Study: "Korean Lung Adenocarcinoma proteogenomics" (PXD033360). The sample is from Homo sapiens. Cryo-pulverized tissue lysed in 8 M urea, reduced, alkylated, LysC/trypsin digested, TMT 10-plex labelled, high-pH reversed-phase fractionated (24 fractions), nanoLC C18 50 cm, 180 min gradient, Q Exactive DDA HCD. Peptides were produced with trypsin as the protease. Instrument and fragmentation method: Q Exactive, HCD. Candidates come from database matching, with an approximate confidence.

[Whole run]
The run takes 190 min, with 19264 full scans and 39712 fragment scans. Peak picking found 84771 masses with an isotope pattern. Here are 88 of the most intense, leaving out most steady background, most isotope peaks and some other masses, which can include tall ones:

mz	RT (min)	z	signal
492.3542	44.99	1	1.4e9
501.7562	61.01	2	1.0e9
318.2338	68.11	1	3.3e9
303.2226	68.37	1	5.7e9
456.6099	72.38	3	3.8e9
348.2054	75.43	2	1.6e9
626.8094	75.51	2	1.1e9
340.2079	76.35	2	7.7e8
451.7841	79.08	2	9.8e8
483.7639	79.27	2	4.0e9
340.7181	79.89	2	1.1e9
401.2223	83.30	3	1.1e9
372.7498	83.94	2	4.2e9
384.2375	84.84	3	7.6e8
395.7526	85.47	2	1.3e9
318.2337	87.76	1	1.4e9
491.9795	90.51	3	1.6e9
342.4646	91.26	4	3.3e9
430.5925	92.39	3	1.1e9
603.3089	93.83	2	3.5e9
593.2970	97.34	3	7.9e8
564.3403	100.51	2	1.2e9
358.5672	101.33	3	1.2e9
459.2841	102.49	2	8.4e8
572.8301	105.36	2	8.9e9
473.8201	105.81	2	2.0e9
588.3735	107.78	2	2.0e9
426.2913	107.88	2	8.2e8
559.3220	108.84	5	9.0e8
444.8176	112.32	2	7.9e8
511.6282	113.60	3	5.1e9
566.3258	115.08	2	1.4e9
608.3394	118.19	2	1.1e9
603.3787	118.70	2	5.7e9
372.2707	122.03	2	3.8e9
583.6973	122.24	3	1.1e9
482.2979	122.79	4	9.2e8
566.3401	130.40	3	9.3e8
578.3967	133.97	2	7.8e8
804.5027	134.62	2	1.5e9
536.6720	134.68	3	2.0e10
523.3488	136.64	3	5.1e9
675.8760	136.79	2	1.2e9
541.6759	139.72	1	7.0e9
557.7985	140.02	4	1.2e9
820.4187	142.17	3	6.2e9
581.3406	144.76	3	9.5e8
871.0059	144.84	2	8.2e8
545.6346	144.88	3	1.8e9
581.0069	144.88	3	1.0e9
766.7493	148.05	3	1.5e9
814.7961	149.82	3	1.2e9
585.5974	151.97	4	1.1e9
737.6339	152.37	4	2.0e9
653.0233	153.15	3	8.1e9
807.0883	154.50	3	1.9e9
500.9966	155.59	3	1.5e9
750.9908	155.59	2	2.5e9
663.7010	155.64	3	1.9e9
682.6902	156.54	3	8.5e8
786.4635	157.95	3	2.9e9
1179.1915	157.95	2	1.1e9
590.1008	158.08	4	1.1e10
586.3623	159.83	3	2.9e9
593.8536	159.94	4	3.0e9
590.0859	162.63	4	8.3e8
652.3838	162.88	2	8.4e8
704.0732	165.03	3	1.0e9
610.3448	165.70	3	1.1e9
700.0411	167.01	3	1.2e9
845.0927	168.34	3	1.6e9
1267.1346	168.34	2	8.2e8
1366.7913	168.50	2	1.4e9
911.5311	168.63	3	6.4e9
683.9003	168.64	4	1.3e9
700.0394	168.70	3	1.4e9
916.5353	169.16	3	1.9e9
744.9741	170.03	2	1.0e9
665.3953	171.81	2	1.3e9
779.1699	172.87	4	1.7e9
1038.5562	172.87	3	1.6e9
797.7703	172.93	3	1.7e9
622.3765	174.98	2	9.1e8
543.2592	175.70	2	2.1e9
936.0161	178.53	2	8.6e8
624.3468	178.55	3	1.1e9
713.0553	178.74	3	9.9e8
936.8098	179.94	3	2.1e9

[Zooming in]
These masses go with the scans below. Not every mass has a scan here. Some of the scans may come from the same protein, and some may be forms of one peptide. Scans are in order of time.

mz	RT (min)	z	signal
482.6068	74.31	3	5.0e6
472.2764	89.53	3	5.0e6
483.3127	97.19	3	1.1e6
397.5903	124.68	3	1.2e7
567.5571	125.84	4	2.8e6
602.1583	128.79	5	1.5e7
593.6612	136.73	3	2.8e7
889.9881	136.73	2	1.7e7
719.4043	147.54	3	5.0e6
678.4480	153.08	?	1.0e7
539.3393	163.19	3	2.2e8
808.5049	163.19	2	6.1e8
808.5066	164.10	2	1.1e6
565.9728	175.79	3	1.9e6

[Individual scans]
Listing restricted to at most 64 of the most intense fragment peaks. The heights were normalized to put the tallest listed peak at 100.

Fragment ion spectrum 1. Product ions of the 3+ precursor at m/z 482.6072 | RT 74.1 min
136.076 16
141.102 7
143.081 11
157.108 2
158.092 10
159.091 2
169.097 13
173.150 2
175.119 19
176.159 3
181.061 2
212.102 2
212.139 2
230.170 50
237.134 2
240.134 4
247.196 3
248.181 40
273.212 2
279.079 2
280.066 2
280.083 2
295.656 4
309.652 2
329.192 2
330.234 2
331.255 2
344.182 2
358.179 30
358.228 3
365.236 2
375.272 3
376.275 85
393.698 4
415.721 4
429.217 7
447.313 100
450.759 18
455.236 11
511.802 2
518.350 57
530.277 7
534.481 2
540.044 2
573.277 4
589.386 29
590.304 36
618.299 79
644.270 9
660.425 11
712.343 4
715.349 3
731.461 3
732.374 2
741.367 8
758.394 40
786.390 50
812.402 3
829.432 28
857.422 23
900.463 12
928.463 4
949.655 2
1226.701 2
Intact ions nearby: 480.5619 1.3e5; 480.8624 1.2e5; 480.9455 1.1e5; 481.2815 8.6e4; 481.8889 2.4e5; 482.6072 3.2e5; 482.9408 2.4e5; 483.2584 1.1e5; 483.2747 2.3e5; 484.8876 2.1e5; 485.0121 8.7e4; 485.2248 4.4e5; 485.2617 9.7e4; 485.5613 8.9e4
Assignments: 376.275 -> y1 +K[+229.1629] | 447.313 -> y2 +A | 518.350 -> y3 +A | 589.386 -> y4 +A | 660.425 -> y5 +A | 731.461 -> y6 +A | 455.236 -> b5 | 618.299 -> b6 +Y | 309.652 -> b6++ | 715.349 -> b7 +P | 358.179 -> b7++ | 786.390 -> b8 +A | 393.698 -> b8++ | 857.422 -> b9 +A | 429.217 -> b9++ | 928.463 -> b10 +A | 237.134 -> b2-NH3 | 590.304 -> a6 | 758.394 -> a8 | 829.432 -> a9 | 900.463 -> a10 | 141.102 -> internal PA-CO | 143.081 -> internal AA | 169.097 -> internal PA | 212.102 -> internal PGG | 240.134 -> internal PAA | 136.076 -> Y immonium | 230.170 -> cleaved tag
Peptide call: RPGGSYPAAAAAK[+229.1629] [high, 99%]

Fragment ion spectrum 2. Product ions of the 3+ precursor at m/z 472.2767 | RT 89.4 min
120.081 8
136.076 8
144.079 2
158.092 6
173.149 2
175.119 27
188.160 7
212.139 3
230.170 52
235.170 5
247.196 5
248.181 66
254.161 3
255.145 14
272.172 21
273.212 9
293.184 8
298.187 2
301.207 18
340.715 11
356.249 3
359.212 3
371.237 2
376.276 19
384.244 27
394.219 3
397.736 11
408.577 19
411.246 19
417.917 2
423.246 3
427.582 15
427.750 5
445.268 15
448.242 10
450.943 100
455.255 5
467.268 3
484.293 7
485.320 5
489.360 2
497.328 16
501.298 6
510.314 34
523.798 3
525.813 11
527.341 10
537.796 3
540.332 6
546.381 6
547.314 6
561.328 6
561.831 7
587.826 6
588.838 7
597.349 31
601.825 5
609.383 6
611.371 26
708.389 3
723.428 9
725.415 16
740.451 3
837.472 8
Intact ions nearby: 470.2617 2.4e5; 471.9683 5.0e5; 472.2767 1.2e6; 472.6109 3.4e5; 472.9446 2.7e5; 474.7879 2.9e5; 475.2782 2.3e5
Assignments: 175.119 -> y1 +R | 272.172 -> y2 +P | 527.341 -> y4 +VR | 740.451 -> y6 +NV | 427.750 -> y7++ +N | 484.293 -> y8++ +L | 301.207 -> b1 +[+229.1629]-A | 448.242 -> b2 +M[+15.9949] | 561.328 -> b3 +L | 158.092 -> y1-NH3 | 254.161 -> y2-H2O | 255.145 -> y2-NH3 | 411.246 -> y3-NH3 | 510.314 -> y4-NH3 | 609.383 -> y5-NH3 | 723.428 -> y6-NH3 | 837.472 -> y7-NH3 | 384.244 -> b2-CH4SO | 497.328 -> b3-CH4SO | 611.371 -> b4-CH4SO | 725.415 -> b5-CH4SO | 273.212 -> a1 | 450.943 -> parent-CH4SO+++ | 230.170 -> cleaved tag
Peptide call: [+229.1629]-AM[+15.9949]LNNVVRPR [high, 99%]

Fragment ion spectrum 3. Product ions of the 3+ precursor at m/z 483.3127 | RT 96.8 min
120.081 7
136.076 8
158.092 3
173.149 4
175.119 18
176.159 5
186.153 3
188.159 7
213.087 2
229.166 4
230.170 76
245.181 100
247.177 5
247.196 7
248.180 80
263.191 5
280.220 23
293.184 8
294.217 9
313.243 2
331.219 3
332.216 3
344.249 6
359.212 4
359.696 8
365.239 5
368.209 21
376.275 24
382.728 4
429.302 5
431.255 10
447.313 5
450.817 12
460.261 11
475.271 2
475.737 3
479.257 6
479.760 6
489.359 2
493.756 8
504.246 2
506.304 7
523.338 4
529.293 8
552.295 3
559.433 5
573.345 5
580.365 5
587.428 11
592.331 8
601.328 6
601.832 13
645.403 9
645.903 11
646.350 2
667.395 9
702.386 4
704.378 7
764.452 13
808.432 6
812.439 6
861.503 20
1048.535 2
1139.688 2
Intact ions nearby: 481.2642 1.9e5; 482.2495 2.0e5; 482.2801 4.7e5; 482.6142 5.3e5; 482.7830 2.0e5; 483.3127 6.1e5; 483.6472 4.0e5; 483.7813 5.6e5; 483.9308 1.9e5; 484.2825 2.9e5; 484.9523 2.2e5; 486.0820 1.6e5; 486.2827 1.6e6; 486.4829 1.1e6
Assignments: 376.275 -> y1 +K[+229.1629] | 523.338 -> y2 +F | 580.365 -> y3 +G | 667.395 -> y4 +S | 764.452 -> y5 +P | 382.728 -> y5++ | 861.503 -> y6 +P | 431.255 -> y6++ | 587.428 -> b1 +[+229.1629]-K[+229.1629] | 294.217 -> b1++ | 559.433 -> a1 | 120.081 -> F immonium | 230.170 -> cleaved tag
Peptide call: [+229.1629]-K[+229.1629]PPSGFK[+229.1629] [high, 99%]

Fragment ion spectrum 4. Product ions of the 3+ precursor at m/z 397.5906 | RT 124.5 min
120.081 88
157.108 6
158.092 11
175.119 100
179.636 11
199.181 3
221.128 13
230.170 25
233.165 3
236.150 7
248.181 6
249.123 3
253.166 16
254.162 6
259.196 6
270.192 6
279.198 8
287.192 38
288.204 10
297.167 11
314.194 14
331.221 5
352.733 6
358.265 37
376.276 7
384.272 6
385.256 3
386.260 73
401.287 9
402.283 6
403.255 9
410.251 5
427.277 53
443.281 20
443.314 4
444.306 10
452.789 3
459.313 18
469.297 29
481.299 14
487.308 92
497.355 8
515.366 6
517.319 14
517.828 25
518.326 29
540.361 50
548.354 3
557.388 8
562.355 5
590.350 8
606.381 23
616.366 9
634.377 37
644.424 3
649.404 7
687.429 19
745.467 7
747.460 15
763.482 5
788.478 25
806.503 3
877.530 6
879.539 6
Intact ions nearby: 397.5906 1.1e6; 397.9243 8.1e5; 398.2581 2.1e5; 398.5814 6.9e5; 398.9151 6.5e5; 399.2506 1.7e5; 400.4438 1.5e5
Assignments: 175.119 -> y1 +R | 331.221 -> y2 +R | 444.306 -> y3 +L | 557.388 -> y4 +L | 279.198 -> y4++ | 352.733 -> y5++ +F | 403.255 -> y6++ +T | 452.789 -> y7++ +V | 287.192 -> b1 +[+229.1629]-G | 386.260 -> b2 +V | 487.308 -> b3 +T | 634.377 -> b4 +F | 747.460 -> b5 +L | 157.108 -> y1-H2O | 158.092 -> y1-NH3 | 314.194 -> y2-NH3 | 427.277 -> y3-NH3 | 540.361 -> y4-NH3 | 687.429 -> y5-NH3 | 788.478 -> y6-NH3 | 469.297 -> b3-H2O | 616.366 -> b4-H2O | 259.196 -> a1 | 358.265 -> a2 | 459.313 -> a3 | 606.381 -> a4 | 221.128 -> internal TF-CO | 249.123 -> internal TF | 270.192 -> internal LR | 120.081 -> F immonium | 230.170 -> cleaved tag
Peptide call: [+229.1629]-GVTFLLRR [high, 99%]

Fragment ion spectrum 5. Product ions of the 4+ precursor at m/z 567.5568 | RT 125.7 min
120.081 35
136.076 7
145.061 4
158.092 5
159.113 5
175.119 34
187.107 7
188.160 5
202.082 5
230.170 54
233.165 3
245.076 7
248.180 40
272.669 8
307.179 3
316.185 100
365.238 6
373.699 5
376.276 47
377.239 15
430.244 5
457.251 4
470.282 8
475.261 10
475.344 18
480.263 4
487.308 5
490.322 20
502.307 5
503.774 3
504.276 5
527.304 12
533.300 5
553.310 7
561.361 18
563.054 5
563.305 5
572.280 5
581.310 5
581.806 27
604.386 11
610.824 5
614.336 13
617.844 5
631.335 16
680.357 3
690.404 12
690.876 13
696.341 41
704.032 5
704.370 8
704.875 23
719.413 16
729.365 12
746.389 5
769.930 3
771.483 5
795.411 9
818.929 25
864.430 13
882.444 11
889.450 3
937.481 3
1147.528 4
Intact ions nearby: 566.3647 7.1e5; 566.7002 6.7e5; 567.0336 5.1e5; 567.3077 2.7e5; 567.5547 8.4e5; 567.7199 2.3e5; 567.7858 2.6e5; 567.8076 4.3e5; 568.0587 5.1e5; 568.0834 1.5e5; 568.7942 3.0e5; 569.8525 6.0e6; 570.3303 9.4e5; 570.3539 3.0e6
Assignments: 175.119 -> y1 +R | 487.308 -> y4 +GVR | 272.669 -> y5++ +G | 316.185 -> y6++ +S | 746.389 -> y7 +D | 373.699 -> y7++ | 430.244 -> y8++ +I | 503.774 -> y9++ +F | 553.310 -> y10++ +V | 610.824 -> y11++ +D | 889.450 -> y16++ | 377.239 -> b1 +[+229.1629]-F | 490.322 -> b2 +I | 561.361 -> b3 +A | 690.404 -> b4 +E | 581.806 -> b8++ | 631.335 -> b9++ +V | 704.875 -> b10++ +F | 818.929 -> b12++ +ID | 158.092 -> y1-NH3 | 470.282 -> y4-NH3 | 527.304 -> y5-NH3 | 614.336 -> y6-NH3 | 307.179 -> y6-H2O++ | 729.365 -> y7-NH3 | 680.357 -> y12-NH3++ | 937.481 -> y17-NH3++ | 882.444 -> b14-NH3++ | 563.054 -> parent-H2O++++ | 563.305 -> parent-NH3++++ | 145.061 -> internal SG | 202.082 -> internal NS | 120.081 -> F immonium | 230.170 -> cleaved tag
Peptide call: [+229.1629]-FIAENSRDVFIDSGGVRR [high, 99%]

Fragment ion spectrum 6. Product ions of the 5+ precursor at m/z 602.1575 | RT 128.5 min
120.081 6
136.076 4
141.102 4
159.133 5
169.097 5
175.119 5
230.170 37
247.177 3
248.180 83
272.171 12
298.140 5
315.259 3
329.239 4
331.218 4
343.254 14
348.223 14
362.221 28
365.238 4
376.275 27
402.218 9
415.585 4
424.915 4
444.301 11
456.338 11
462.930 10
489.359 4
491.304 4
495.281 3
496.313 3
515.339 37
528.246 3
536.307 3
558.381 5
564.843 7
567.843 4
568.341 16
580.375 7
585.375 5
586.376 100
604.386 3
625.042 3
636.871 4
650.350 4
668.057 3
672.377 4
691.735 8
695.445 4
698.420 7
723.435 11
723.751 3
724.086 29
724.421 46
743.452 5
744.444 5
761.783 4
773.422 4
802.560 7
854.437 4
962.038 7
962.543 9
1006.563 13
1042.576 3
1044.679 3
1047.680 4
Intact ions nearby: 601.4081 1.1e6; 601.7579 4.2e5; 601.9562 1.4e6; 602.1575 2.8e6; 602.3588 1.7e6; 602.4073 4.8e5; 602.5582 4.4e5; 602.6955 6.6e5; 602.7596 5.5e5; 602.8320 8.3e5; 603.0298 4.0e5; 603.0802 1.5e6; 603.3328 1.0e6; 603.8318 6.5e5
Assignments: no ion series assigned
Peptide call: unknown

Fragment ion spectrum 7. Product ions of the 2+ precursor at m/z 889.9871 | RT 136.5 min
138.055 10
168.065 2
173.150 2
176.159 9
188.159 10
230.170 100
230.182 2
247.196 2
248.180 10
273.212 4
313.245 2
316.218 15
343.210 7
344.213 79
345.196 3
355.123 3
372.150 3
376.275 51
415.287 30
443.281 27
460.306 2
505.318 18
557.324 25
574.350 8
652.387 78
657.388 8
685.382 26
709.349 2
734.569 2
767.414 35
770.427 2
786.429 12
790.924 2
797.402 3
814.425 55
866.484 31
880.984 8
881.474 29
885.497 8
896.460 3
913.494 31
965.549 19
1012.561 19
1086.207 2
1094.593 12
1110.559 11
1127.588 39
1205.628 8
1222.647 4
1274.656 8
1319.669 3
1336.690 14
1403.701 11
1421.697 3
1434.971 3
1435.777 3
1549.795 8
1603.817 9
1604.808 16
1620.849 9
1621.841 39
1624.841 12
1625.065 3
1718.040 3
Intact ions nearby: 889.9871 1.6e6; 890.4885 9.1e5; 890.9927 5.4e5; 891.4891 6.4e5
Assignments: 376.275 -> y1 +K[+229.1629] | 505.318 -> y2 +E | 652.387 -> y3 +F | 767.414 -> y4 +D | 866.484 -> y5 +V | 965.549 -> y6 +V | 1094.593 -> y7 +E | 1222.647 -> y8 +Q | 1336.690 -> y9 +N | 344.213 -> b1 +[+229.1629]-N | 443.281 -> b2 +V | 557.324 -> b3 +N | 685.382 -> b4 +Q | 814.425 -> b5 +E | 913.494 -> b6 +V | 1012.561 -> b7 +V | 1127.588 -> b8 +D | 1274.656 -> b9 +F | 1403.701 -> b10 +E | 1205.628 -> y8-NH3 | 1319.669 -> y9-NH3 | 797.402 -> b5-NH3 | 896.460 -> b6-NH3 | 1110.559 -> b8-NH3 | 316.218 -> a1 | 415.287 -> a2 | 657.388 -> a4 | 786.429 -> a5 | 885.497 -> a6 | 880.984 -> parent-H2O++ | 881.474 -> parent-NH3++ | 372.150 -> internal NQE | 230.170 -> cleaved tag
Peptide call: [+229.1629]-NVNQEVVDFEK[+229.1629] [high, 99%]

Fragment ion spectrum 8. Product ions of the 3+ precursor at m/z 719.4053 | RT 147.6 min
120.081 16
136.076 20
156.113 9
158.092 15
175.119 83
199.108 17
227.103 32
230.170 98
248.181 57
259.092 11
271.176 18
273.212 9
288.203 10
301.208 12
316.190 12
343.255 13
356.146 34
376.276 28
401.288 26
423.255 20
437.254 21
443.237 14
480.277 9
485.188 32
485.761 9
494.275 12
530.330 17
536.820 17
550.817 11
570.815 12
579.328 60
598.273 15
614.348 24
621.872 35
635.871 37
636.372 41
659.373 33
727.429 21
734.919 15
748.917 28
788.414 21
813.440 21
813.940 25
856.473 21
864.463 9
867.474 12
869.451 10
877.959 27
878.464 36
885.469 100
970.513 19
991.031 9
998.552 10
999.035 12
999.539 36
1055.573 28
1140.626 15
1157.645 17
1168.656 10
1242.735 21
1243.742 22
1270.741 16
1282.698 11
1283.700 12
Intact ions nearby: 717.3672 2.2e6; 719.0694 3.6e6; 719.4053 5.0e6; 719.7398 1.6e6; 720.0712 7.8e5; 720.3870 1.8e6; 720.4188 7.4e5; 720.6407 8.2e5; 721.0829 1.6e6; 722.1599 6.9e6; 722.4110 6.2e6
Assignments: 175.119 -> y1 +R | 288.203 -> y2 +L | 401.288 -> y3 +L | 530.330 -> y4 +E | 659.373 -> y5 +E | 788.414 -> y6 +E | 885.469 -> y7 +P | 443.237 -> y7++ | 998.552 -> y8 +I | 1055.573 -> y9 +G | 1168.656 -> y10 +L | 1282.698 -> y11 +N | 301.208 -> b1 +[+229.1629]-A | 316.190 -> b4++ +SSR | 437.254 -> b6++ +LE | 494.275 -> b7++ +N | 550.817 -> b8++ +L | 1157.645 -> b9 +G | 579.328 -> b9++ | 1270.741 -> b10 +I | 635.871 -> b10++ | 748.917 -> b12++ +PE | 813.440 -> b13++ +E | 877.959 -> b14++ +E | 158.092 -> y1-NH3 | 271.176 -> y2-NH3 | 614.348 -> b4-NH3 | 727.429 -> b5-NH3 | 856.473 -> b6-NH3 | 970.513 -> b7-NH3 | 485.761 -> b7-NH3++ | 1140.626 -> b9-NH3 | 570.815 -> b9-NH3++ | 869.451 -> b14-NH3++ | 273.212 -> a1 | 1242.735 -> a10 | 199.108 -> internal PE-CO | 227.103 -> internal PE | 259.092 -> internal EE | 356.146 -> internal PEE | 485.188 -> internal PEEE | 598.273 -> internal PEEEL | 230.170 -> cleaved tag | 636.372 -> b10++ M+1 | 813.940 -> b13++ M+1 | 878.464 -> b14++ M+1 | 1243.742 -> a10 M+1 | 1283.700 -> y11 M+1
Peptide call: [+229.1629]-ASSRLENLGIPEEELLR isolated at M+1 [high, 99%]

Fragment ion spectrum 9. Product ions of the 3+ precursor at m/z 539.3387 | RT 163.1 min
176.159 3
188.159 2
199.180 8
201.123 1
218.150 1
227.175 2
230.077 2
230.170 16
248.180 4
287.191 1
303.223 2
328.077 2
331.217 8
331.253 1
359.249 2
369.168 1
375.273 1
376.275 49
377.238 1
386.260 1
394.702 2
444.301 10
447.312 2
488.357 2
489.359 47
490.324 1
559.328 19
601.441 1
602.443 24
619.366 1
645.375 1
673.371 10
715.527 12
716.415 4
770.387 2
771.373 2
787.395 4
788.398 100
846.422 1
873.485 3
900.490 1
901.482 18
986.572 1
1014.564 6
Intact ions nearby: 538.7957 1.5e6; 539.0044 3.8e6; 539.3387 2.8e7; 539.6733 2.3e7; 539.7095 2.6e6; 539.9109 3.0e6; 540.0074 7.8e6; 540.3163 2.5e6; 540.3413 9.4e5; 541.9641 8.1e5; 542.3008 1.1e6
Assignments: 376.275 -> y1 +K[+229.1629] | 489.359 -> y2 +I | 602.443 -> y3 +L | 715.527 -> y4 +L | 331.217 -> b1 +[+229.1629]-T | 444.301 -> b2 +L | 559.328 -> b3 +D | 673.371 -> b4 +N | 788.398 -> b5 +D | 901.482 -> b6 +I | 1014.564 -> b7 +L | 359.249 -> y1-NH3 | 770.387 -> b5-H2O | 771.373 -> b5-NH3 | 303.223 -> a1 | 645.375 -> a4 | 873.485 -> a6 | 986.572 -> a7 | 199.180 -> internal IL-CO | 227.175 -> internal IL | 230.077 -> internal DN | 230.170 -> cleaved tag
Peptide call: [+229.1629]-TLDNDILLIK[+229.1629] [high, 99%]

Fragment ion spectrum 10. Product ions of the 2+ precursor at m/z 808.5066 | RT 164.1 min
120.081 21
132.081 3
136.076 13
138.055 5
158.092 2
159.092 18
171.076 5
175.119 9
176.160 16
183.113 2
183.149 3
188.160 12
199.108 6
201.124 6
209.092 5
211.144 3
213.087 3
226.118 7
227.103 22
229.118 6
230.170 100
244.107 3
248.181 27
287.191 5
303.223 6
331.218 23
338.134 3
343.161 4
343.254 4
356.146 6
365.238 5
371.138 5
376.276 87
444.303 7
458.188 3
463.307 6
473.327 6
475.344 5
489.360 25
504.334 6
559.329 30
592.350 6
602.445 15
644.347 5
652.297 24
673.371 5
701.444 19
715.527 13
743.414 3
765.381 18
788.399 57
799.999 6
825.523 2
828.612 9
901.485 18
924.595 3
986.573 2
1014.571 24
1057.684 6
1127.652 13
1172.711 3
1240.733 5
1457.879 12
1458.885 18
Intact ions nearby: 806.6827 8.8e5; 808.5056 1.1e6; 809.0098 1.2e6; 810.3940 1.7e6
The same neutral mass as scan 9, in a different charge state. The peaks in common include that scan's b4, b5, b6, b7, y1, y2, y3 and y4.
Assignments: 376.276 -> y1 +K[+229.1629] | 489.360 -> y2 +I | 602.445 -> y3 +L | 715.527 -> y4 +L | 828.612 -> y5 +I | 1057.684 -> y7 +ND | 1172.711 -> y8 +D | 331.218 -> b1 +[+229.1629]-T | 444.303 -> b2 +L | 559.329 -> b3 +D | 673.371 -> b4 +N | 788.399 -> b5 +D | 901.485 -> b6 +I | 1014.571 -> b7 +L | 1127.652 -> b8 +L | 1240.733 -> b9 +I | 303.223 -> a1 | 986.573 -> a7 | 799.999 -> parent-NH3++ | 201.124 -> internal LD-CO | 229.118 -> internal LD | 343.161 -> internal LDN | 458.188 -> internal LDND | 230.170 -> cleaved tag
Peptide call: [+229.1629]-TLDNDILLIK[+229.1629] [high, 99%]

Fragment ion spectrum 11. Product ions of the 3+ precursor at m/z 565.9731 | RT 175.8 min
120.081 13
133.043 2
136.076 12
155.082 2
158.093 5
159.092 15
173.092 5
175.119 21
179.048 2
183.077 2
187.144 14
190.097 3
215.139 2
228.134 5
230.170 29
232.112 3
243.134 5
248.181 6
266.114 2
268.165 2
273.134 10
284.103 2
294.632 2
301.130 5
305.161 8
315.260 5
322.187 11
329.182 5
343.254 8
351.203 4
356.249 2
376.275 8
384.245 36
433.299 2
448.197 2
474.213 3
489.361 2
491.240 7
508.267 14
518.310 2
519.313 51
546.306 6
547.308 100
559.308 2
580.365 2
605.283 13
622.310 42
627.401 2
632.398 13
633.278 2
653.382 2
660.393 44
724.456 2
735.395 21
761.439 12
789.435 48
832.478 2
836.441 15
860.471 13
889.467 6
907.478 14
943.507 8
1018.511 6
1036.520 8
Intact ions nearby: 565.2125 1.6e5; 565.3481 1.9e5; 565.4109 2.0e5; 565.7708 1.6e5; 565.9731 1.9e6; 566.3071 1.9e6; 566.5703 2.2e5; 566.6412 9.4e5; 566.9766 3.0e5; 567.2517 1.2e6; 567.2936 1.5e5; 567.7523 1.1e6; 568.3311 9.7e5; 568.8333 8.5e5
Assignments: 175.119 -> y1 +R | 322.187 -> y2 +F | 508.267 -> y3 +W | 622.310 -> y4 +N | 735.395 -> y5 +L | 836.441 -> y6 +T | 907.478 -> y7 +A | 1036.520 -> y8 +E | 384.245 -> b2 +[+229.1629]-PG | 547.308 -> b3 +Y | 660.393 -> b4 +L | 789.435 -> b5 +E | 860.471 -> b6 +A | 158.093 -> y1-NH3 | 305.161 -> y2-NH3 | 491.240 -> y3-NH3 | 605.283 -> y4-NH3 | 889.467 -> y7-H2O | 1018.511 -> y8-H2O | 943.507 -> b7-H2O | 356.249 -> a2 | 519.313 -> a3 | 632.398 -> a4 | 761.439 -> a5 | 832.478 -> a6 | 155.082 -> internal AT-H2O | 173.092 -> internal AT | 187.144 -> internal TL-CO | 215.139 -> internal TL | 228.134 -> internal LN | 243.134 -> internal LE | 273.134 -> internal NW-CO | 301.130 -> internal NW | 329.182 -> internal TLN | 448.197 -> internal NWF | 120.081 -> F immonium | 136.076 -> Y immonium | 159.092 -> W immonium | 230.170 -> cleaved tag
Peptide call: [+229.1629]-PGYLEATLNWFR [high, 99%]

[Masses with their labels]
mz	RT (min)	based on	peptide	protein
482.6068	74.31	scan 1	RPGGSYPAAAAAK[+229.1629]	LTBP2
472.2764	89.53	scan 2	[+229.1629]-AM[+15.9949]LNNVVRPR	HTATIP2
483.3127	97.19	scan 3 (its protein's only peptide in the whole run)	[+229.1629]-K[+229.1629]PPSGFK[+229.1629]	DIDO1 (or a close relative) (rests on one peptide)
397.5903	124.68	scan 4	[+229.1629]-GVTFLLRR	A1BG
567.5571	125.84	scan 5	[+229.1629]-FIAENSRDVFIDSGGVRR	QNG1
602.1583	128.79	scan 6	unlabelled	-
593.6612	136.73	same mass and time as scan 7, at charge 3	[+229.1629]-NVNQEVVDFEK[+229.1629]	HTATIP2
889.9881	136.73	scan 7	[+229.1629]-NVNQEVVDFEK[+229.1629]	HTATIP2
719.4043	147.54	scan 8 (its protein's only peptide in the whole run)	[+229.1629]-ASSRLENLGIPEEELLR isolated at M+1	DR1 (rests on one peptide)
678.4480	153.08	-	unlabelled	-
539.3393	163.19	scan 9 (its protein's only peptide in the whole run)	[+229.1629]-TLDNDILLIK[+229.1629]	PRSS2 (rests on one peptide)
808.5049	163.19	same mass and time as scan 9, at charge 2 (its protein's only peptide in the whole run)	[+229.1629]-TLDNDILLIK[+229.1629]	PRSS2 (rests on one peptide)
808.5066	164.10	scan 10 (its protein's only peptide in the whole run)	[+229.1629]-TLDNDILLIK[+229.1629]	PRSS2 (rests on one peptide)
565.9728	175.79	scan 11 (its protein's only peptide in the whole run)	[+229.1629]-PGYLEATLNWFR	PPA2 (rests on one peptide)

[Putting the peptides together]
- Scans 2 and 7: 2 peptides of Protein HTATIP2 (HTATIP2, Q9BUP3). These scans cover residues 64-74 and 209-218 of its 242 residues.